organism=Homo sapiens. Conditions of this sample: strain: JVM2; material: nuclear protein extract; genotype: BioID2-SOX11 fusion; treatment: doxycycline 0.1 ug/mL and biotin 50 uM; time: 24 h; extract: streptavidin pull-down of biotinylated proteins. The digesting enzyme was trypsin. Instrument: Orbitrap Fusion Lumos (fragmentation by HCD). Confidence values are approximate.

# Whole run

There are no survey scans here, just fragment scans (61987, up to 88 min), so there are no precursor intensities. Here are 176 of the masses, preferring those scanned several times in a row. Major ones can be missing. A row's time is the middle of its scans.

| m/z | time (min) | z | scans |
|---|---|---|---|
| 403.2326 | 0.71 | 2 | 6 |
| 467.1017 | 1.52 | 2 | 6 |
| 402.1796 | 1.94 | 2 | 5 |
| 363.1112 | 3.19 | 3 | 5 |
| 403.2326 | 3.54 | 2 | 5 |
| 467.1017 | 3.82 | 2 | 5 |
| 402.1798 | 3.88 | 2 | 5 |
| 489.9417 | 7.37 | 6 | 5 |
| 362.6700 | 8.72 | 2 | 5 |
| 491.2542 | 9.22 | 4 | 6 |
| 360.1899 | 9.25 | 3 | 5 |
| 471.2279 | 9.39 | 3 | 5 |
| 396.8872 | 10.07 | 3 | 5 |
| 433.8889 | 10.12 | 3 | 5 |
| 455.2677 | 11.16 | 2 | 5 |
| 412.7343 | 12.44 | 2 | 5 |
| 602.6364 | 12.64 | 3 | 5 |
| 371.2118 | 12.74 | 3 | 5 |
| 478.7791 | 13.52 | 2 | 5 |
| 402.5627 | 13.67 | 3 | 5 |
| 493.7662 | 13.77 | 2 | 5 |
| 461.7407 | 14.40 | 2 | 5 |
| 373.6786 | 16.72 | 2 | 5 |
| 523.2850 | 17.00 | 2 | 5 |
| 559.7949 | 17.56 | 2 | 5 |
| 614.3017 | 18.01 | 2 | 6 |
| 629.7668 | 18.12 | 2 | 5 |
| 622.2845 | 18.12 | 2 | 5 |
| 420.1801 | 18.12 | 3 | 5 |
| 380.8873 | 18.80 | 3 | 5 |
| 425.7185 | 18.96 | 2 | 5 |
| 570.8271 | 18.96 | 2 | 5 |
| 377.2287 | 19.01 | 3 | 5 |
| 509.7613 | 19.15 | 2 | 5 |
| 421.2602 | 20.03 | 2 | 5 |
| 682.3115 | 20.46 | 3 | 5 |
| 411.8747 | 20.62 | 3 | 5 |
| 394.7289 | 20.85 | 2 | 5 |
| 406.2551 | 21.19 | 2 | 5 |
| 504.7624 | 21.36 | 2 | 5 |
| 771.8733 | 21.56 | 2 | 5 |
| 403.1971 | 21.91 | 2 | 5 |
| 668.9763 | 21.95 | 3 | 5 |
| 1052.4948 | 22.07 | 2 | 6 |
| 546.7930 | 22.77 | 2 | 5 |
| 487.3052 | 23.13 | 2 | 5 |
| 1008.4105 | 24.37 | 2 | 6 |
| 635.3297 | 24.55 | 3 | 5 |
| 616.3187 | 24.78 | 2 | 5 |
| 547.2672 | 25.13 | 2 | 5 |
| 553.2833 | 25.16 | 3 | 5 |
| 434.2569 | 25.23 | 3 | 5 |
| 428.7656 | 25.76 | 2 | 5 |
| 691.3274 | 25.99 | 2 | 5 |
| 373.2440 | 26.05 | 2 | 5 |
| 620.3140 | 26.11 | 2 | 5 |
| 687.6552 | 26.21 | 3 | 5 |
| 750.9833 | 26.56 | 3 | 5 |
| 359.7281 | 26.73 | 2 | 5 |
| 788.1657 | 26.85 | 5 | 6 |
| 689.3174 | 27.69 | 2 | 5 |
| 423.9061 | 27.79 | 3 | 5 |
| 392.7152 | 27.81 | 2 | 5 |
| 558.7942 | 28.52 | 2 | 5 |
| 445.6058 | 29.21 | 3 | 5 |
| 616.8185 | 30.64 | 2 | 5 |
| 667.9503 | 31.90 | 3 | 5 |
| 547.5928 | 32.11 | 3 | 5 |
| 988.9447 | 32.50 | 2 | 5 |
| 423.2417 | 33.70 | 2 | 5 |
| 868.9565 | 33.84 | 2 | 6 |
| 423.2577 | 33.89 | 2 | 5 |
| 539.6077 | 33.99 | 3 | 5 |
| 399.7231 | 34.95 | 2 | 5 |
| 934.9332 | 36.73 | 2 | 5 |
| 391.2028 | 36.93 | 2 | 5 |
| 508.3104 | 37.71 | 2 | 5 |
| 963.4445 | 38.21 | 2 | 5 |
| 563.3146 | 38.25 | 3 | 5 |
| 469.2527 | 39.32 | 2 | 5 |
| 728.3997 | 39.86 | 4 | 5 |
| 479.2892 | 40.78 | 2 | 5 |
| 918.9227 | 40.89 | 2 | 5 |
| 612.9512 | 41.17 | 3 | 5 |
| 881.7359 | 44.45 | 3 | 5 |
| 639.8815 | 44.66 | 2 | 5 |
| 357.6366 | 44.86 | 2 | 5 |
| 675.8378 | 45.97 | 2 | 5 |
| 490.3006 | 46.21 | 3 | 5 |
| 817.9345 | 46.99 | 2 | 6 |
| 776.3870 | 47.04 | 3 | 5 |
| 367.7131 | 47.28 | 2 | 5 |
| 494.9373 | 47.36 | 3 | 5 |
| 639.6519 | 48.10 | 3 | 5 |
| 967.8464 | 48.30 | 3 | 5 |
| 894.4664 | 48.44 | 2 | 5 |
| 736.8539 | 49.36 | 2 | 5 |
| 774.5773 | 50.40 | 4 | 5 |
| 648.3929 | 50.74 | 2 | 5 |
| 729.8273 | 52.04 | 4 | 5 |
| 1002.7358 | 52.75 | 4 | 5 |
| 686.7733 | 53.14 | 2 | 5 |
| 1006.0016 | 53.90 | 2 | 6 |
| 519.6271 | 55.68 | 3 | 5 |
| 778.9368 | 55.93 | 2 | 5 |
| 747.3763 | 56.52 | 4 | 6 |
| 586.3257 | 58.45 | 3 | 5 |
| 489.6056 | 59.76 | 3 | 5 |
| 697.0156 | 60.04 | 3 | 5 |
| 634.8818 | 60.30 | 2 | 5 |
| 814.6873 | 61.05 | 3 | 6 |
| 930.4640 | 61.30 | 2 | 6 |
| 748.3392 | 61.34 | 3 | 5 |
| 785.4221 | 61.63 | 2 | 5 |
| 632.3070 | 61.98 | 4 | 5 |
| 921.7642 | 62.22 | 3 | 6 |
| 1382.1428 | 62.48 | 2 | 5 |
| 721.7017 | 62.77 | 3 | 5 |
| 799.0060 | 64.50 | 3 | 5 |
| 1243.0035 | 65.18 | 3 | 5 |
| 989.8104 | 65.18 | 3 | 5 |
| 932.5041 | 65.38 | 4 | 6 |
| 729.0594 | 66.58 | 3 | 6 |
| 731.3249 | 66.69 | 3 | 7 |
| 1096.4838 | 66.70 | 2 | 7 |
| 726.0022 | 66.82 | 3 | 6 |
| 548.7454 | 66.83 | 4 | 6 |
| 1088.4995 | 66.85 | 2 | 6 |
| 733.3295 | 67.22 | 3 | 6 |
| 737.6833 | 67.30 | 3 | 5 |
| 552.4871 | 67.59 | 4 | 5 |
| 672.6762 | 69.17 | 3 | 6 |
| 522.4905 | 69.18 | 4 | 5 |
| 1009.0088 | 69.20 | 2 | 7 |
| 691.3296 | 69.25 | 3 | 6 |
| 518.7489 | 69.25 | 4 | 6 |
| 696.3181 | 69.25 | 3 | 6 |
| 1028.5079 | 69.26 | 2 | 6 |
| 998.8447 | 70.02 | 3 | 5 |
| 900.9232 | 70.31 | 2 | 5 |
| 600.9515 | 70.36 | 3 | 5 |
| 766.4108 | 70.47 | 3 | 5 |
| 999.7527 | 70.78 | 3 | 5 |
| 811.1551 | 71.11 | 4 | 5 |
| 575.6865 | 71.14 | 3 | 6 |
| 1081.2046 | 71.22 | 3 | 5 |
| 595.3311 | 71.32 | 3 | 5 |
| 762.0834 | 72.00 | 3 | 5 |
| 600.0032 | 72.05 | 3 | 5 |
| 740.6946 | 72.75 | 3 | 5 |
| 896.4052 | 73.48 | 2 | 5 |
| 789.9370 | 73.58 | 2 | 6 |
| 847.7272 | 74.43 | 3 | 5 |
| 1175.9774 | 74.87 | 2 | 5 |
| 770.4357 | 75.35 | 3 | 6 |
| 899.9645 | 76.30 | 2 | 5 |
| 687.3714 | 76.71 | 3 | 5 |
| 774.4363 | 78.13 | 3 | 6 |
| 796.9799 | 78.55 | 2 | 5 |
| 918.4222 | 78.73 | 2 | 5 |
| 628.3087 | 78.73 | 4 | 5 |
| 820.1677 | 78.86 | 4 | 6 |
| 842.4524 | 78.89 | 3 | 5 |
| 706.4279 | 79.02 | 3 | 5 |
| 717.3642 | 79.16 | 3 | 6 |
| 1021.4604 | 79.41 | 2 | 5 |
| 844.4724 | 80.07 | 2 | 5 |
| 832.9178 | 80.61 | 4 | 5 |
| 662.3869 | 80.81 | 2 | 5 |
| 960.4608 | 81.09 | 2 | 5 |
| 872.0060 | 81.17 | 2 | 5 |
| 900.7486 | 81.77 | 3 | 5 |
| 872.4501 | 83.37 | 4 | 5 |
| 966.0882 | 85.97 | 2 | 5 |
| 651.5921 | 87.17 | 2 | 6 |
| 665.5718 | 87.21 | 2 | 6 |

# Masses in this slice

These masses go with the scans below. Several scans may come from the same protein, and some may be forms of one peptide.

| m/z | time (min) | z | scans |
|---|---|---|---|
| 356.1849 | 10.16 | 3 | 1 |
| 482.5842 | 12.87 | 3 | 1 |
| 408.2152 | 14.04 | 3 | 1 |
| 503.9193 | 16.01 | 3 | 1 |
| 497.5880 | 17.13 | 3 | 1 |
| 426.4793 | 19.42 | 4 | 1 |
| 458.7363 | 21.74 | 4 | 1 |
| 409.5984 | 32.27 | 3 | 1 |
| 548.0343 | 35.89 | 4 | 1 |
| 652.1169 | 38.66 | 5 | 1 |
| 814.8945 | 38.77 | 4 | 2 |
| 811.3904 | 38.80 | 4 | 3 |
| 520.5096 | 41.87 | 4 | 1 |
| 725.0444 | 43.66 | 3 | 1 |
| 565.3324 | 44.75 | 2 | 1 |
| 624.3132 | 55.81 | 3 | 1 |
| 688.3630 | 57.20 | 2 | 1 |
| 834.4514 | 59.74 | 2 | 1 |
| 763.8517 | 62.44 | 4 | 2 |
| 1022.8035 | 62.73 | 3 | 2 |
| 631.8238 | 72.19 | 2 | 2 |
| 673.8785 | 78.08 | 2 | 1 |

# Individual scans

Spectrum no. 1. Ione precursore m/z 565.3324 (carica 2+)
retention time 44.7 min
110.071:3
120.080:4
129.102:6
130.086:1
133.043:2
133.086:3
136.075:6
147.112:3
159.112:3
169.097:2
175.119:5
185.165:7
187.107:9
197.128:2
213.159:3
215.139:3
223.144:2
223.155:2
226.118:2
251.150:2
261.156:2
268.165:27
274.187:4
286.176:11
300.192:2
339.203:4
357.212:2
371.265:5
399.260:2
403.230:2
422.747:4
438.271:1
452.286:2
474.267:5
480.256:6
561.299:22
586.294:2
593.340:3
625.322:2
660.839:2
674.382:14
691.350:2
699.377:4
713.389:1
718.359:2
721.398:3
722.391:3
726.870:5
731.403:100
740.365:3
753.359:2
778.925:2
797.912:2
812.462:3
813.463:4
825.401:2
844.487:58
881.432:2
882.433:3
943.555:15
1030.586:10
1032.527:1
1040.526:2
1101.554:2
Shortlist: {"VSVIGLSAEVR": 0.99}
Annotation: 175.119 (y1), 274.187 (y2), 403.230 (y3), 474.267 (y4), 561.299 (y5), 674.382 (y6), 731.403 (y7), 844.487 (y8), 422.747 (y8²⁺), 943.555 (y9), 1030.586 (y10), 187.107 (b2), 286.176 (b3), 399.260 (b4), 713.389 (y7-H2O), 169.097 (b2-H2O), 268.165 (b3-H2O), 438.271 (b5-H2O), 159.112 (a2), 371.265 (a4), 185.165 (int. VI-CO), 213.159 (int. VI), 300.192 (int. SVI), 357.212 (int. SVIG)
Apparently also in the isolation window: VTNRDIIC[Carbamidomethyl]QIAYAR, 3+, precursor 564.97. Ions: 480.256 (y4), 586.294 (b5), 593.340 (y5), 699.377 (b6), 721.398 (y6), 812.462 (b7), 881.432 (y7)

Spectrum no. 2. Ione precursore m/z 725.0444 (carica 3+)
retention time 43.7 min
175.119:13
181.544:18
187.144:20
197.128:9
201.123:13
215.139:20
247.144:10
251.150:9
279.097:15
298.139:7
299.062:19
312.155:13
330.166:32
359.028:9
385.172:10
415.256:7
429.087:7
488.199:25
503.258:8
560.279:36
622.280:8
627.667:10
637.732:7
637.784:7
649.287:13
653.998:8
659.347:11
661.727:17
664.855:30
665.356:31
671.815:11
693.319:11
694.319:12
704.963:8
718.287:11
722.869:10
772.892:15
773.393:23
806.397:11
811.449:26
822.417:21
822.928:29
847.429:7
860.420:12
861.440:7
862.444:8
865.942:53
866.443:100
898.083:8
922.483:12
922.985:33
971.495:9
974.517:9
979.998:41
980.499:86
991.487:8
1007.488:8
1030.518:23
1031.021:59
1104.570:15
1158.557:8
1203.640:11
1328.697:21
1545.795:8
Shortlist: {"LTDISVTDPEKYPHMLSVK": 0.99}
Annotation: 811.449 (y7), 974.517 (y8), 1328.697 (y11), 664.855 (y11²⁺), 772.892 (y13²⁺), 865.942 (y15²⁺), 922.483 (y16²⁺), 979.998 (y17²⁺), 1030.518 (y18²⁺), 215.139 (b2), 330.166 (b3), 197.128 (b2-H2O), 312.155 (b3-H2O), 187.144 (a2), 665.356 (y11²⁺+i), 773.393 (y13²⁺+i), 866.443 (y15²⁺+i), 980.499 (y17²⁺+i)

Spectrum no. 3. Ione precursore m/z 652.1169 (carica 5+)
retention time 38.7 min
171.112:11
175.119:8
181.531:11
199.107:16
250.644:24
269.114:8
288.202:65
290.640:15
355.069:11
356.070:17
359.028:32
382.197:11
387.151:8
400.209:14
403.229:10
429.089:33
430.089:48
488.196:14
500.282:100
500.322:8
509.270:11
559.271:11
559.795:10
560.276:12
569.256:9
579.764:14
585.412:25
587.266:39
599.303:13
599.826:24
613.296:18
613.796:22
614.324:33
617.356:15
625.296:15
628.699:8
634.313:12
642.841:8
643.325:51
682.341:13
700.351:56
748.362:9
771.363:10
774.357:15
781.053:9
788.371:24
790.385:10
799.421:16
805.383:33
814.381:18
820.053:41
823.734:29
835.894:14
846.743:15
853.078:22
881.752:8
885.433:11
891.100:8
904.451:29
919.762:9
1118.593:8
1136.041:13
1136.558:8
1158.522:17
Shortlist: {"TPSSDVLVFDYTKHPAKPDPSGEC[Propionamide]NPDLR": 0.40}
Annotation: 175.119 (y1), 288.202 (y2), 403.229 (y3), 500.282 (y4), 250.644 (y4²⁺), 614.324 (y5), 788.371 (y6), 1158.522 (y10), 579.764 (y10²⁺), 820.053 (y21³⁺), 853.078 (y22³⁺), 199.107 (b2), 488.196 (b5), 587.266 (b6), 700.351 (b7), 799.421 (b8), 823.734 (b23³⁺), 881.752 (b24³⁺), 919.762 (b25³⁺), 569.256 (b6-H2O), 682.341 (b7-H2O), 171.112 (a2), 559.271 (a6), 387.151 (int. PSSD), 509.270 (int. PAKPD), 599.303 (int. PSSDVL)

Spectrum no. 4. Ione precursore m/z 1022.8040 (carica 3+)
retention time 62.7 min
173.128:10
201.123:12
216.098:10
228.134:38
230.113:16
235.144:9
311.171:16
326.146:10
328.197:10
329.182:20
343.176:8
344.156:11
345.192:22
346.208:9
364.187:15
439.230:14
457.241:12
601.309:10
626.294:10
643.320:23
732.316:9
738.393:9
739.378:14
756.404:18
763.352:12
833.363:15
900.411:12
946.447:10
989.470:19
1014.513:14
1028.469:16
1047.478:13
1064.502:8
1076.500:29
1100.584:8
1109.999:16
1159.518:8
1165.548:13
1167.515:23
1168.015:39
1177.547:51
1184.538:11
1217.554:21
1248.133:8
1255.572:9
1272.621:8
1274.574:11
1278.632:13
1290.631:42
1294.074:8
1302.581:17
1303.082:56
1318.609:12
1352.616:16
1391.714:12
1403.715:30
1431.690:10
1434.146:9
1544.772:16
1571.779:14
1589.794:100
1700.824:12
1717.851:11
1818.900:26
Shortlist: {"SIYVGNVDYGATAEELEAHFHGC[Carbamidomethyl]GSVNR[Methyl]": 0.35}
Annotation: 763.352 (y7), 900.411 (y8), 1047.478 (y9), 1184.538 (y10), 1255.572 (y11), 1028.469 (y19²⁺), 1109.999 (y20²⁺), 1167.515 (y21²⁺), 1302.581 (y24²⁺), 201.123 (b2), 364.187 (b3), 1294.074 (y24-NH3²⁺), 173.128 (a2), 1168.015 (y21²⁺+i)

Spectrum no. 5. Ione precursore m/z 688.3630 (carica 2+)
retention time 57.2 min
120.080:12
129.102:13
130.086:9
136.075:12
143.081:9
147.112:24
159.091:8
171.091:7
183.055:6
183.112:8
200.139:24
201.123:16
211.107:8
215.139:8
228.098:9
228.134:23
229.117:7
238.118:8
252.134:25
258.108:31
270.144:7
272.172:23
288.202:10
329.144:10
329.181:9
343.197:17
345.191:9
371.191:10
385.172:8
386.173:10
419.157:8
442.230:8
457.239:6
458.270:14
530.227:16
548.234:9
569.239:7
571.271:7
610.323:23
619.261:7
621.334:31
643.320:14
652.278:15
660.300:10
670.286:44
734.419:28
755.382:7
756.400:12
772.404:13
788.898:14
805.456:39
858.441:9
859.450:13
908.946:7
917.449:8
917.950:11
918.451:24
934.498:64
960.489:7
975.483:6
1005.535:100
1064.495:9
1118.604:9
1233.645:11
Shortlist: {"AADIAEALYSVPR": 0.99}
Annotation: 272.172 (y2), 458.270 (y4), 621.334 (y5), 734.419 (y6), 805.456 (y7), 934.498 (y8), 1005.535 (y9), 1233.645 (y11), 143.081 (b2), 258.108 (b3), 371.191 (b4), 442.230 (b5), 571.271 (b6), 918.451 (b9), 343.197 (a4), 201.123 (int. DI-CO), 229.117 (int. DI), 136.075 (immonium Y)

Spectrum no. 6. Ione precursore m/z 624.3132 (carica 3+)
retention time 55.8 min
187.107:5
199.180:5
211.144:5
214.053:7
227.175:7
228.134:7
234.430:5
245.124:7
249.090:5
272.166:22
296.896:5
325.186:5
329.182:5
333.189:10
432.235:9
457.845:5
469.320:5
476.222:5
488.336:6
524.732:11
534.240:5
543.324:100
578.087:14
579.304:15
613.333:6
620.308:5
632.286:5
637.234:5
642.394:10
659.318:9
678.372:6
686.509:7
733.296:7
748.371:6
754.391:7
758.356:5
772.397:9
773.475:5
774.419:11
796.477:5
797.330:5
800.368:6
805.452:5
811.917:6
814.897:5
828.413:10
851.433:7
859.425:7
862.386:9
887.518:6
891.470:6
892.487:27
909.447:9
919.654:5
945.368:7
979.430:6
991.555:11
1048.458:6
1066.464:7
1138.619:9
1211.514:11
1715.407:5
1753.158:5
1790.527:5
Shortlist: {"TM[Oxidation]EAFHFVSYVPITGR": 0.90}
Annotation: 333.189 (y3), 543.324 (y5), 272.166 (y5²⁺), 642.394 (y6), 805.452 (y7), 892.487 (y8), 991.555 (y9), 1138.619 (y10), 811.917 (y14²⁺), 249.090 (b2), 733.296 (b6), 979.430 (b8), 1066.464 (b9), 1048.458 (b9-H2O), 524.732 (b9-H2O²⁺), 1211.514 (b10-H2O), 187.107 (int. VS), 211.144 (int. PI)

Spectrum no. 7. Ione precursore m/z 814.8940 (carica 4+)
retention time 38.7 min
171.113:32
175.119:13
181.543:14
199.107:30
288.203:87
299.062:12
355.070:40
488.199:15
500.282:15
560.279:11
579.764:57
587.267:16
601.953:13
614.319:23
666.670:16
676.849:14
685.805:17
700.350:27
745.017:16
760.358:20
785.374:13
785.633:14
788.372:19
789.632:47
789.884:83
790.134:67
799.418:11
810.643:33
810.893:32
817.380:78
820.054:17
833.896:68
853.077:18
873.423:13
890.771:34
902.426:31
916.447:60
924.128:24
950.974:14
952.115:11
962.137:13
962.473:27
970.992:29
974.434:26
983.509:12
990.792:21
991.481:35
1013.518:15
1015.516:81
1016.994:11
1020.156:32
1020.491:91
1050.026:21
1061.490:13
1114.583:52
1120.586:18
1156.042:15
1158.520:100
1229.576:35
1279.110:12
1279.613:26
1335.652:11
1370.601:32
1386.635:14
Shortlist: {"TPSSDVLVFDYTKHPAKPDPSGEC[Propionamide]NPDLR": 0.90}
Annotation: 175.119 (y1), 288.203 (y2), 500.282 (y4), 614.319 (y5), 788.372 (y6), 974.434 (y8), 1158.520 (y10), 579.764 (y10²⁺), 1370.601 (y12), 685.805 (y12²⁺), 785.374 (y14²⁺), 833.896 (y15²⁺), 902.426 (y16²⁺), 601.953 (y16³⁺), 1016.994 (y18²⁺), 1156.042 (y20²⁺), 1229.576 (y21²⁺), 820.054 (y21³⁺), 1279.110 (y22²⁺), 853.077 (y22³⁺), 1335.652 (y23²⁺), 890.771 (y23³⁺), 962.137 (y25³⁺), 1020.156 (y27³⁺), 789.632 (y28⁴⁺), 199.107 (b2), 488.199 (b5), 587.267 (b6), 700.350 (b7), 799.418 (b8), 1050.026 (b19²⁺), 952.115 (b26³⁺), 983.509 (b18-H2O²⁺), 171.113 (a2), 810.643 (p-NH3⁴⁺), 789.884 (y28⁴⁺+i), 790.134 (y28⁴⁺+2i), 810.893 (p-NH3⁴⁺+i), 962.473 (y25³⁺+i), 1020.491 (y27³⁺+i), 1279.613 (y22²⁺+i)

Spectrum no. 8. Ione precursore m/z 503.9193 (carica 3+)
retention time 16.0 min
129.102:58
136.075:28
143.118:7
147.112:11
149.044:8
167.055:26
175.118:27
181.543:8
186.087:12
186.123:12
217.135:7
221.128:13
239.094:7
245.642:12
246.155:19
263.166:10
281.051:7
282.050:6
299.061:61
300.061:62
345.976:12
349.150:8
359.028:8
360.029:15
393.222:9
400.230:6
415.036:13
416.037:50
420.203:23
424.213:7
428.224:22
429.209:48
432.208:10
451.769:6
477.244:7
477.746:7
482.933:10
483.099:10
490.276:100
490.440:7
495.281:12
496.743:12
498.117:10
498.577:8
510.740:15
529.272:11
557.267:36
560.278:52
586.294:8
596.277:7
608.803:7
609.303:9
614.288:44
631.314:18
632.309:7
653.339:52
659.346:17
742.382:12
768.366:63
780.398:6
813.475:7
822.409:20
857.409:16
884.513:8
Shortlist: {"RAAEEGKDYPFAR": 0.99}
Annotation: 175.118 (y1), 246.155 (y2), 393.222 (y3), 490.276 (y4), 245.642 (y4²⁺), 653.339 (y5), 768.366 (y6), 477.244 (y8²⁺), 428.224 (b4), 557.267 (b5), 614.288 (b6), 742.382 (b7), 857.409 (b8), 429.209 (b8²⁺), 510.740 (b9²⁺), 596.277 (b6-H2O), 420.203 (b8-H2O²⁺), 400.230 (a4), 529.272 (a5), 586.294 (a6), 186.123 (int. GK), 136.075 (immonium Y), 477.746 (y8²⁺+i)

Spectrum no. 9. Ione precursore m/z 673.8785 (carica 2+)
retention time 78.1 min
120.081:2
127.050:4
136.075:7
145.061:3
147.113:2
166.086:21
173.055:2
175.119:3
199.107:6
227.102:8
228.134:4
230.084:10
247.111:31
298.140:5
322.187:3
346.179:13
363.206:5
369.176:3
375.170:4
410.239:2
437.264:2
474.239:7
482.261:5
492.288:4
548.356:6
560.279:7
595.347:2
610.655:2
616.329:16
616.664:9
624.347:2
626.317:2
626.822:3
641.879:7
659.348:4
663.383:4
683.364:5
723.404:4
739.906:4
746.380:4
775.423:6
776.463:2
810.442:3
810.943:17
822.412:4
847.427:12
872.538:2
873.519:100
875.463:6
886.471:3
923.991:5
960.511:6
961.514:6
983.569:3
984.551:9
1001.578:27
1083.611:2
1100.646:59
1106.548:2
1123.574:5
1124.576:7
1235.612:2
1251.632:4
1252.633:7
Shortlist: {"VM[Oxidation]VQPIN[Deamidated]LIFR": 0.99}
Annotation: 175.119 (y1), 322.187 (y2), 548.356 (y4), 663.383 (y5), 776.463 (y6), 873.519 (y7), 437.264 (y7²⁺), 1001.578 (y8), 1100.646 (y9), 624.347 (y10²⁺), 247.111 (b2), 346.179 (b3), 474.239 (b4), 984.551 (y8-NH3), 1083.611 (y9-NH3), 410.239 (b4-CH4SO), 641.879 (p-CH4SO²⁺), 228.134 (int. VQ), 375.170 (int. M[Oxidation]VQ), 120.081 (immonium F)

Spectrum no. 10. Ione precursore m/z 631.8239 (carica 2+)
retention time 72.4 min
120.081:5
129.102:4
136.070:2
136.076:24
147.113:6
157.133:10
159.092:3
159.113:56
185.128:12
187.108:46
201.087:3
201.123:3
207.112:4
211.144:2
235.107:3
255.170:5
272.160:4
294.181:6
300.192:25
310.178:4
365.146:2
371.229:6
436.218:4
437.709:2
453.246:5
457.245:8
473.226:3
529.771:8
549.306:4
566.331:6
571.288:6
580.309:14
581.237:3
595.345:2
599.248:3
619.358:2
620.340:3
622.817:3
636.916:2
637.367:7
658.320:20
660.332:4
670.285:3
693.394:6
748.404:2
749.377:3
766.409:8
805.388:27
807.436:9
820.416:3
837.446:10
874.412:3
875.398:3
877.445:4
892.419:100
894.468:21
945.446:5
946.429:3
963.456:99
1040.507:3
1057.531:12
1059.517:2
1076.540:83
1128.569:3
Shortlist: {"SVLASFSNYFK": 0.99}
Annotation: 147.113 (y1), 294.181 (y2), 457.245 (y3), 571.288 (y4), 658.320 (y5), 805.388 (y6), 892.419 (y7), 963.456 (y8), 1076.540 (y9), 187.108 (b2), 300.192 (b3), 371.229 (b4), 129.102 (y1-H2O), 874.412 (y7-H2O), 875.398 (y7-NH3), 437.709 (y7-H2O²⁺), 945.446 (y8-H2O), 946.429 (y8-NH3), 473.226 (y8-H2O²⁺), 1059.517 (y9-NH3), 529.771 (y9-H2O²⁺), 159.113 (a2), 622.817 (p-H2O²⁺), 157.133 (int. LA-CO), 185.128 (int. LA), 207.112 (int. SF-CO), 235.107 (int. SF), 272.160 (int. LAS), 365.146 (int. SNY), 120.081 (immonium F), 136.076 (immonium Y)
Apparently also in the isolation window: QNPLLAEAYSNLGNVYK, 3+, precursor 631.99. Ions: 310.178 (y2), 453.246 (b4), 566.331 (b5), 580.309 (y5), 637.367 (b6), 693.394 (y6), 766.409 (b7), 807.436 (y7), 837.446 (b8), 894.468 (y8), 1057.531 (y9), 1128.569 (y10)

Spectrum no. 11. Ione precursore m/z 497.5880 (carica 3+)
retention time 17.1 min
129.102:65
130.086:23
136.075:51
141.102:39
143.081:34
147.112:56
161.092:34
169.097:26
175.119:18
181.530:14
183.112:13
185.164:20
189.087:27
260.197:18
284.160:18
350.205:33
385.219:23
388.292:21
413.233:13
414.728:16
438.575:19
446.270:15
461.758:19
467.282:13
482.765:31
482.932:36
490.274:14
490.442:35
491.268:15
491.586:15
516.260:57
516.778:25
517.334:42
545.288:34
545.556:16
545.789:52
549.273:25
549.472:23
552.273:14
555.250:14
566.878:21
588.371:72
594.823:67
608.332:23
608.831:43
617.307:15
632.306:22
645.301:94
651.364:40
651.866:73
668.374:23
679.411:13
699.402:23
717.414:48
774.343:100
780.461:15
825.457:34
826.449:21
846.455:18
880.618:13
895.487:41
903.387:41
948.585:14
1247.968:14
Shortlist: {"VREMEEEAEKLK": 0.99}
Annotation: 147.112 (y1), 260.197 (y2), 388.292 (y3), 517.334 (y4), 588.371 (y5), 717.414 (y6), 846.455 (y7), 385.219 (b3), 516.260 (b4), 645.301 (b5), 774.343 (b6), 903.387 (b7), 129.102 (y1-H2O), 130.086 (y1-NH3), 699.402 (y6-H2O), 350.205 (y6-H2O²⁺), 414.728 (y7-H2O²⁺), 617.307 (a5), 491.586 (p-H2O³⁺)

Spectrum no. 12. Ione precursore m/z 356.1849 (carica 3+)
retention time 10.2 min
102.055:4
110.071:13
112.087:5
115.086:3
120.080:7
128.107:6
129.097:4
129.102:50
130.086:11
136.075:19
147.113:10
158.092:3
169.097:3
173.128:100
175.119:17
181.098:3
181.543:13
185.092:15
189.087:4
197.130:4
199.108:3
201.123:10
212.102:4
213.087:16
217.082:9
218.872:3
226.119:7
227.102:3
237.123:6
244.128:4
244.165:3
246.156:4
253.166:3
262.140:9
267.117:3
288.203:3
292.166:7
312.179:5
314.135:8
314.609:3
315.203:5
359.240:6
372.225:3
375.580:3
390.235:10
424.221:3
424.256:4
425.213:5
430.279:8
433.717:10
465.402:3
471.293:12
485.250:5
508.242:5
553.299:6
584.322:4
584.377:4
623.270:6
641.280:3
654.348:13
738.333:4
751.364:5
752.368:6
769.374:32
Shortlist: {"SLPDTYKDK": 0.99}
Annotation: 147.113 (y1), 262.140 (y2), 390.235 (y3), 553.299 (y4), 654.348 (y5), 769.374 (y6), 433.717 (y7²⁺), 201.123 (b2), 129.102 (y1-H2O), 130.086 (y1-NH3), 244.128 (y2-H2O), 372.225 (y3-H2O), 751.364 (y6-H2O), 173.128 (a2), 185.092 (int. PD-CO), 189.087 (int. DT-CO), 213.087 (int. PD), 217.082 (int. DT), 292.166 (int. YK), 314.135 (int. PDT), 508.242 (int. DTYK), 136.075 (immonium Y)

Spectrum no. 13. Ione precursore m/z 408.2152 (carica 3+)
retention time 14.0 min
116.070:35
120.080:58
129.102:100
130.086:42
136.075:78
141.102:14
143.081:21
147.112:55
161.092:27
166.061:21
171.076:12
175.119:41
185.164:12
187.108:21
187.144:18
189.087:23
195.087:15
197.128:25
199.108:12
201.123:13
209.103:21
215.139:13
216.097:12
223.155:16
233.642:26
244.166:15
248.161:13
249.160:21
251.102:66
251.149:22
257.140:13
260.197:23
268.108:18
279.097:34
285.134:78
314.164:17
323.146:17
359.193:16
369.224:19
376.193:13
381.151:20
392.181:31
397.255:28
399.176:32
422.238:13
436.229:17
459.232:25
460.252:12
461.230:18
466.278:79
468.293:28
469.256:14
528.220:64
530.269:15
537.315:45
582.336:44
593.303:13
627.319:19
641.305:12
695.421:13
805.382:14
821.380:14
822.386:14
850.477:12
Shortlist: {"FHNELNAHIK": 0.99}
Annotation: 147.112 (y1), 260.197 (y2), 397.255 (y3), 468.293 (y4), 582.336 (y5), 695.421 (y6), 359.193 (y9³⁺), 285.134 (b2), 399.176 (b3), 528.220 (b4), 641.305 (b5), 129.102 (y1-H2O), 130.086 (y1-NH3), 257.140 (a2), 323.146 (int. NAH), 381.151 (int. HNE), 436.229 (int. LNAH), 120.080 (immonium F)

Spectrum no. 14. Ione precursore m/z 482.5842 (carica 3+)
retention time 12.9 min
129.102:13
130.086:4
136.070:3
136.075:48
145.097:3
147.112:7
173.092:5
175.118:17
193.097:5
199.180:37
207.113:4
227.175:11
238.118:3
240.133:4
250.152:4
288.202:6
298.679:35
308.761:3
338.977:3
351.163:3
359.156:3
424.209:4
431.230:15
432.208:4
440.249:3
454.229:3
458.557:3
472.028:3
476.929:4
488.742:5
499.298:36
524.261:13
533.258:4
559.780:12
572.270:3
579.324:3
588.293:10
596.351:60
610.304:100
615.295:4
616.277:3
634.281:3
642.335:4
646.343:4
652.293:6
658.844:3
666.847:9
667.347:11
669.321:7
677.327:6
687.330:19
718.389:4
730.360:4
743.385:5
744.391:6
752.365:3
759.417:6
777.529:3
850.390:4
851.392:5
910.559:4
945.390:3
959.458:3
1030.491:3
Shortlist: {"EKVDSQYPPVQR": 0.90}
Annotation: 175.118 (y1), 499.298 (y4), 250.152 (y4²⁺), 596.351 (y5), 298.679 (y5²⁺), 759.417 (y6), 658.844 (y11²⁺), 687.330 (b6), 850.390 (b7), 579.324 (y5-NH3), 240.133 (b2-H2O), 454.229 (b4-H2O), 669.321 (b6-H2O), 136.075 (immonium Y)

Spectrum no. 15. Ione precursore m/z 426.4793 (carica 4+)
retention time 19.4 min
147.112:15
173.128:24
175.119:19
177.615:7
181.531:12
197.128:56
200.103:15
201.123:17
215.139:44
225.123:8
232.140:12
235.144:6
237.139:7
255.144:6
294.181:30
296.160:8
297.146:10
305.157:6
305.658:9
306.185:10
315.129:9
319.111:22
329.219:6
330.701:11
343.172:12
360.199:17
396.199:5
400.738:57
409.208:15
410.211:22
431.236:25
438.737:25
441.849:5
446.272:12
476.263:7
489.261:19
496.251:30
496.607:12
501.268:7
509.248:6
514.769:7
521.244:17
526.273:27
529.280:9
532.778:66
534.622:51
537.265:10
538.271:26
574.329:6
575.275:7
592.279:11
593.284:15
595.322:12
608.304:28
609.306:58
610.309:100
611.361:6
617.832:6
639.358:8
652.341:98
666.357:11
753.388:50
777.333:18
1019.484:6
Shortlist: {"TNRPGISTTDR[Dimethyl]GFPR": 0.90}
Annotation: 175.119 (y1), 476.263 (y4), 330.701 (y5²⁺), 438.737 (y7²⁺), 489.261 (y8²⁺), 532.778 (y9²⁺), 617.832 (y11²⁺), 666.357 (y12²⁺), 496.607 (y13³⁺), 534.622 (y14³⁺), 526.273 (b5), 639.358 (b6), 255.144 (y2-NH3), 509.248 (b5-NH3), 611.361 (a6)

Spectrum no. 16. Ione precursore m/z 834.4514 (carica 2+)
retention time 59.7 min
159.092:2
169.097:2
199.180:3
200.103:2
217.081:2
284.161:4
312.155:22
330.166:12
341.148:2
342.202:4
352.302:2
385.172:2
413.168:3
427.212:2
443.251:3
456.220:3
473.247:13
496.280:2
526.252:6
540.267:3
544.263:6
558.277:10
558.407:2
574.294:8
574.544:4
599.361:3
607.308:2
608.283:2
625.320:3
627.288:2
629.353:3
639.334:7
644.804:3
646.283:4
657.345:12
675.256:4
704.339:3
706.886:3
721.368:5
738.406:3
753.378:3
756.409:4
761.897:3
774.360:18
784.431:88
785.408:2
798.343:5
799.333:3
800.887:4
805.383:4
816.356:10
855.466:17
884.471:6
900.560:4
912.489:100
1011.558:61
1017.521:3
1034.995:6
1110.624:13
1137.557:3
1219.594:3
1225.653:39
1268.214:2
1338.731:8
Shortlist: {"DTIIDVVGAPLTPNSR": 0.99}
Annotation: 473.247 (y4), 574.294 (y5), 784.431 (y7), 855.466 (y8), 912.489 (y9), 1011.558 (y10), 1110.624 (y11), 1225.653 (y12), 1338.731 (y13), 217.081 (b2), 330.166 (b3), 443.251 (b4), 558.277 (b5), 657.345 (b6), 756.409 (b7), 884.471 (b9), 456.220 (y4-NH3), 312.155 (b3-H2O), 540.267 (b5-H2O), 639.334 (b6-H2O), 738.406 (b7-H2O), 629.353 (a6), 169.097 (int. AP), 342.202 (int. IID)

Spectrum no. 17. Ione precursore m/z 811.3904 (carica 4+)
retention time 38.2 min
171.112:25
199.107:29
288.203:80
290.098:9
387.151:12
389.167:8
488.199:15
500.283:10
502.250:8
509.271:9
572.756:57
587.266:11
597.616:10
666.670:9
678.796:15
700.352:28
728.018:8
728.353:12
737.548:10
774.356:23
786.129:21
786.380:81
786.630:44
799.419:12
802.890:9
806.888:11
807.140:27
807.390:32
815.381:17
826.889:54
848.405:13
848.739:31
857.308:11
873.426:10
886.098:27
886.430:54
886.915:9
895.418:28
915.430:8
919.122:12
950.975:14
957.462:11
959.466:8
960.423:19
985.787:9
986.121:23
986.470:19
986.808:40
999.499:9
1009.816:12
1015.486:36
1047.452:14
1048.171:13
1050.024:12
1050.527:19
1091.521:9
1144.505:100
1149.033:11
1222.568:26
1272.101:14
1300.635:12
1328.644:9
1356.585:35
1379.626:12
Against scan 7, this peptide measures about 14.01 Da lighter. Recurring here: that scan's b2, b5, b6, b7, b8, b19²⁺, y2 and y4. Shifted by that mass, divided by the ion's charge: that scan's y6 to 774.356, y8 to 960.423, y10 to 1144.505, y10²⁺ to 572.756, y12 to 1356.585.
Shortlist: {"TPSSDVLVFDYTKHPAKPDPSGEC[Carbamidomethyl]NPDLR": 0.99}
Annotation: 288.203 (y2), 500.283 (y4), 774.356 (y6), 960.423 (y8), 1047.452 (y9), 1144.505 (y10), 572.756 (y10²⁺), 1356.585 (y12), 678.796 (y12²⁺), 826.889 (y15²⁺), 895.418 (y16²⁺), 959.466 (y17²⁺), 1091.521 (y19²⁺), 728.018 (y19³⁺), 1149.033 (y20²⁺), 1222.568 (y21²⁺), 815.381 (y21³⁺), 1272.101 (y22²⁺), 848.405 (y22³⁺), 1328.644 (y23²⁺), 886.098 (y23³⁺), 919.122 (y24³⁺), 957.462 (y25³⁺), 986.470 (y26³⁺), 1015.486 (y27³⁺), 786.129 (y28⁴⁺), 199.107 (b2), 488.199 (b5), 587.266 (b6), 700.352 (b7), 799.419 (b8), 1050.024 (b19²⁺), 985.787 (b27³⁺), 171.112 (a2), 806.888 (p-H2O⁴⁺), 807.140 (p-NH3⁴⁺), 290.098 (int. SSD), 387.151 (int. PSSD), 389.167 (int. SSDV), 509.271 (int. PAKPD), 728.353 (y19³⁺+i), 807.390 (p-NH3⁴⁺+i), 848.739 (y22³⁺+i), 886.430 (y23³⁺+i), 986.121 (b27³⁺+i), 986.808 (y26³⁺+i), 1050.527 (b19²⁺+i)

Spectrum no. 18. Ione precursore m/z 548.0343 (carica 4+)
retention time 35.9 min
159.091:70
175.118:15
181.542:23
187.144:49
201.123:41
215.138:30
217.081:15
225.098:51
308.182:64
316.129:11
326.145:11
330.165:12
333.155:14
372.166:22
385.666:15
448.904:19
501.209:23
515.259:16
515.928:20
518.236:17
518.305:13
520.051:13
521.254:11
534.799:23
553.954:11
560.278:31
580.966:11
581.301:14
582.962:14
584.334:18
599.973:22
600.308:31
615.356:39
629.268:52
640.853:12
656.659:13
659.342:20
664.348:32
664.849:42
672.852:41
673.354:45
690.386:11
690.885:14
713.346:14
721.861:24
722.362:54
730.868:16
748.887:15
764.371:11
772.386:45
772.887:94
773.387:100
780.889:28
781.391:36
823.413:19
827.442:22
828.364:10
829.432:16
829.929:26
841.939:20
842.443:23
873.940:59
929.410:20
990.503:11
Compared with scan 2, the neutral mass is about 16.00 Da heavier. Shared peaks include that scan's b2 and b3. Shifted by that mass, divided by the ion's charge: scan 2's y7 to 827.442, y8 to 990.503, y11²⁺ to 672.852, y13²⁺ to 780.889, y15²⁺ to 873.940.
Shortlist: {"LTDISVTDPEKYPHM[Oxidation]LSVK": 0.90}
Annotation: 827.442 (y7), 990.503 (y8), 672.852 (y11²⁺), 448.904 (y11³⁺), 780.889 (y13²⁺), 553.954 (y14³⁺), 873.940 (y15²⁺), 582.962 (y15³⁺), 215.138 (b2), 330.165 (b3), 600.308 (b11²⁺), 640.853 (y11-CH4SO²⁺), 748.887 (y13-CH4SO²⁺), 841.939 (y15-CH4SO²⁺), 721.861 (b13-NH3²⁺), 187.144 (a2), 673.354 (y11²⁺+i), 781.391 (y13²⁺+i), 842.443 (y15-CH4SO²⁺+i)

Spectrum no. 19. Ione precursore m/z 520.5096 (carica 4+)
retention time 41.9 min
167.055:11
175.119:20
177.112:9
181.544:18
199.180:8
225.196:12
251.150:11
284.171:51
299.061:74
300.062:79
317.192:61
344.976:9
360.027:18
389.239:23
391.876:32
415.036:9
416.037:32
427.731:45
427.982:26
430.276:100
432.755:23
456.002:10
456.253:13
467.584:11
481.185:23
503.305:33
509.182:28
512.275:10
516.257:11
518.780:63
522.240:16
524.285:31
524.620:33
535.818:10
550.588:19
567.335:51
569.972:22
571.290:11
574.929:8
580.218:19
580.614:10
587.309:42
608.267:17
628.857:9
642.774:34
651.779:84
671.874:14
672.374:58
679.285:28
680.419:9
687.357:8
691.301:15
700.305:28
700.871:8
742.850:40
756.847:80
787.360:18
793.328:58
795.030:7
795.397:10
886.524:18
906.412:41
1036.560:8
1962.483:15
Shortlist: {"C[Pyro-carbamidomethyl]DLHAVNIHGDSPLHIAAR": 0.70}
Annotation: 175.119 (y1), 317.192 (y3), 430.276 (y4), 567.335 (y5), 284.171 (y5²⁺), 680.419 (y6), 389.239 (y7²⁺), 432.755 (y8²⁺), 1036.560 (y10), 518.780 (y10²⁺), 587.309 (y11²⁺), 391.876 (y11³⁺), 700.871 (y13²⁺), 467.584 (y13³⁺), 524.285 (y15³⁺), 569.972 (y16³⁺), 427.731 (y16⁴⁺), 456.002 (y17⁴⁺), 509.182 (b4), 580.218 (b5), 679.285 (b6), 793.328 (b7), 906.412 (b8), 522.240 (b9²⁺), 608.267 (b11²⁺), 651.779 (b12²⁺), 700.305 (b13²⁺), 756.847 (b14²⁺), 550.588 (b15³⁺), 642.774 (b12-H2O²⁺), 691.301 (b13-H2O²⁺), 481.185 (a4), 516.257 (p-NH3⁴⁺), 251.150 (int. LH), 427.982 (y16⁴⁺+i), 456.253 (y17⁴⁺+i), 524.620 (y15³⁺+i)

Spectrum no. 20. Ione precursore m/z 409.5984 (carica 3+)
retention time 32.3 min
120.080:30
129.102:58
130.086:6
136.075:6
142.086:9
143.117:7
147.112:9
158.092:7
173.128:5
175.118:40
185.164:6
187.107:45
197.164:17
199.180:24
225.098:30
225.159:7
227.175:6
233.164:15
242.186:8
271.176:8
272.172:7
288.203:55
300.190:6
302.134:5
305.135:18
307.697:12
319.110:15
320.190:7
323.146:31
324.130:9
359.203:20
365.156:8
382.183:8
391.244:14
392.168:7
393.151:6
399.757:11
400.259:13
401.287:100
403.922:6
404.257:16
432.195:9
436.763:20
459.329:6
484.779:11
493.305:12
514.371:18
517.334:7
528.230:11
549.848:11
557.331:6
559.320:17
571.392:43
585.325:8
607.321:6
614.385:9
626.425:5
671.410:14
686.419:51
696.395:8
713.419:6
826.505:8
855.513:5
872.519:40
Shortlist: {"KLIK[Carboxymethyl]DGLIIR": 0.75}
Annotation: 175.118 (y1), 288.203 (y2), 401.287 (y3), 514.371 (y4), 571.392 (y5), 686.419 (y6), 872.519 (y7), 436.763 (y7²⁺), 493.305 (y8²⁺), 549.848 (y9²⁺), 242.186 (b2), 713.419 (b6), 826.505 (b7), 158.092 (y1-NH3), 271.176 (y2-NH3), 225.159 (b2-NH3), 320.190 (b5-NH3²⁺), 696.395 (b6-NH3), 403.922 (p-NH3³⁺), 199.180 (int. LI-CO), 227.175 (int. LI), 300.190 (int. IK[Carboxymethyl]), 302.134 (int. K[Carboxymethyl]D)

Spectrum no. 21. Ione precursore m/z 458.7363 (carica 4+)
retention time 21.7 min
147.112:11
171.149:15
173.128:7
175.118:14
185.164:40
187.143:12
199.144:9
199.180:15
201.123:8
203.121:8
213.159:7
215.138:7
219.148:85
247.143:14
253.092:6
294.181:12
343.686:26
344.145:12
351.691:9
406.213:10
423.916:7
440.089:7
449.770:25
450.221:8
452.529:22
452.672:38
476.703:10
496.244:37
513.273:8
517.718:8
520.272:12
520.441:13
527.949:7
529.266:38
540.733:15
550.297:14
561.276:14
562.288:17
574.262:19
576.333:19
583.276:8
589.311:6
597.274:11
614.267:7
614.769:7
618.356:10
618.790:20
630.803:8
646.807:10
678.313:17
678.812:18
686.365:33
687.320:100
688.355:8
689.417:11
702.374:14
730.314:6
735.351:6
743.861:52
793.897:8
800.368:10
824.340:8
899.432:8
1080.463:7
Shortlist: {"FVVIHDRYDHQQFK": 0.99}
Annotation: 147.112 (y1), 294.181 (y2), 550.297 (y4), 561.276 (y8²⁺), 618.790 (y9²⁺), 687.320 (y10²⁺), 743.861 (y11²⁺), 496.244 (y11³⁺), 529.266 (y12³⁺), 562.288 (y13³⁺), 247.143 (b2), 678.313 (y10-H2O²⁺), 678.812 (y10-NH3²⁺), 735.351 (y11-NH3²⁺), 219.148 (a2), 171.149 (int. VV-CO), 185.164 (int. VI-CO), 199.144 (int. VV), 213.159 (int. VI), 253.092 (int. HD)

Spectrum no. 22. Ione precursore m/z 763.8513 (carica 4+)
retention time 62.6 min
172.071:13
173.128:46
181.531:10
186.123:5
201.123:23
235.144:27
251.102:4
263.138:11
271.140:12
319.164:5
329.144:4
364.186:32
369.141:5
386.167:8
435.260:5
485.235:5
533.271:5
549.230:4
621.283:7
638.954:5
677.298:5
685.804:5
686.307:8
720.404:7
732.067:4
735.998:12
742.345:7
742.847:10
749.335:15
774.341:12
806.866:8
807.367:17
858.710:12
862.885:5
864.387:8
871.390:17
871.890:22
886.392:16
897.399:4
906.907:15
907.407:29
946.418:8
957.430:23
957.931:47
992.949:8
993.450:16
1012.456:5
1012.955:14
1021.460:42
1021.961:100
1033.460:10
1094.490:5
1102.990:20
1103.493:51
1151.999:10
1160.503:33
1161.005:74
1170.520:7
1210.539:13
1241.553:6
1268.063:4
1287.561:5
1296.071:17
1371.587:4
Shortlist: {"SIYVGNVDYGATAEELEAHFHGC[Carbamidomethyl]GSVNR": 0.99}
Annotation: 749.335 (y7), 886.392 (y8), 1033.460 (y9), 1170.520 (y10), 1241.553 (y11), 621.283 (y11²⁺), 685.804 (y12²⁺), 742.345 (y13²⁺), 806.866 (y14²⁺), 871.390 (y15²⁺), 906.907 (y16²⁺), 957.430 (y17²⁺), 992.949 (y18²⁺), 1021.460 (y19²⁺), 1102.990 (y20²⁺), 1160.503 (y21²⁺), 201.123 (b2), 364.186 (b3), 1012.456 (y19-H2O²⁺), 1012.955 (y19-NH3²⁺), 1151.999 (y21-NH3²⁺), 173.128 (a2), 271.140 (int. VGN), 329.144 (int. NVD), 386.167 (int. GNVD), 686.307 (y12²⁺+i), 742.847 (y13²⁺+i), 871.890 (y15²⁺+i), 907.407 (y16²⁺+i), 957.931 (y17²⁺+i), 993.450 (y18²⁺+i), 1021.961 (y19²⁺+i), 1103.493 (y20²⁺+i), 1161.005 (y21²⁺+i)

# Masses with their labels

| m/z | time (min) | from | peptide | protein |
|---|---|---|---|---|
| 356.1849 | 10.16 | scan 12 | SLPDTYKDK | ASH2L |
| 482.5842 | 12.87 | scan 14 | EKVDSQYPPVQR | NUP153 |
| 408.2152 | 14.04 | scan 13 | FHNELNAHIK | TPR |
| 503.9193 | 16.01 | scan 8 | RAAEEGKDYPFAR | DMAP1 |
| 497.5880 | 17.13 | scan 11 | VREMEEEAEKLK | PABPN1 (or a close relative) |
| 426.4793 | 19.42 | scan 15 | TNRPGISTTDR[Dimethyl]GFPR | PABPN1 (or a close relative) |
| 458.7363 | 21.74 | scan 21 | FVVIHDRYDHQQFK | DMAP1 |
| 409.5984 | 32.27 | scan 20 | KLIK[Carboxymethyl]DGLIIR (uncertain) | RPL19, if the peptide is right |
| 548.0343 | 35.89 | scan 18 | LTDISVTDPEKYPHM[Oxidation]LSVK | LSM2 |
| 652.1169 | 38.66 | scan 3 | TPSSDVLVFDYTKHPAKPDPSGEC[Propionamide]NPDLR (only a guess) | RBBP7, if the peptide is right |
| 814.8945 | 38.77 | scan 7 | TPSSDVLVFDYTKHPAKPDPSGEC[Propionamide]NPDLR | RBBP7 |
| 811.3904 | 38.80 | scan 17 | TPSSDVLVFDYTKHPAKPDPSGEC[Carbamidomethyl]NPDLR | RBBP7 |
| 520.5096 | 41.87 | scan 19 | C[Pyro-carbamidomethyl]DLHAVNIHGDSPLHIAAR (uncertain) | EHMT1, if the peptide is right |
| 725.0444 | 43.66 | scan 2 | LTDISVTDPEKYPHMLSVK | LSM2 |
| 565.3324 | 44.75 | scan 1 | VSVIGLSAEVR | GTF2H2C (or a close relative) |
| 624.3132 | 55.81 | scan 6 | TM[Oxidation]EAFHFVSYVPITGR | BAP1 |
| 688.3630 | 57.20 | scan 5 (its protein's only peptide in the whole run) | AADIAEALYSVPR | EBF2 (or a close relative) (rests on one peptide) |
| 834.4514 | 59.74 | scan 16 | DTIIDVVGAPLTPNSR | DMAP1 |
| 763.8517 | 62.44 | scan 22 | SIYVGNVDYGATAEELEAHFHGC[Carbamidomethyl]GSVNR | PABPN1 (or a close relative) |
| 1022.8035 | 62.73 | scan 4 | SIYVGNVDYGATAEELEAHFHGC[Carbamidomethyl]GSVNR[Methyl] (only a guess) | PABPN1 (or a close relative), if the peptide is right |
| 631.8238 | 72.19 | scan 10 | SVLASFSNYFK | ZBTB2 |
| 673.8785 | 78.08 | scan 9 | VM[Oxidation]VQPIN[Deamidated]LIFR | SNRPE |

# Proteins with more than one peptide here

- Scans 8, 16 and 21: 3 peptides of DNA methyltransferase 1-associated protein 1 (DMAP1, Q9NPF5). These scans cover residues 116-128, 171-184 and 434-449 of its 467 residues.
- Scans 11, 15 and 22: 3 peptides of Polyadenylate-binding protein 2 (PABPN1, Q86U42). These scans cover residues 126-137, 173-200 and 249-263 of its 306 residues. Each could also come from a close relative. Scan 4 may belong here too.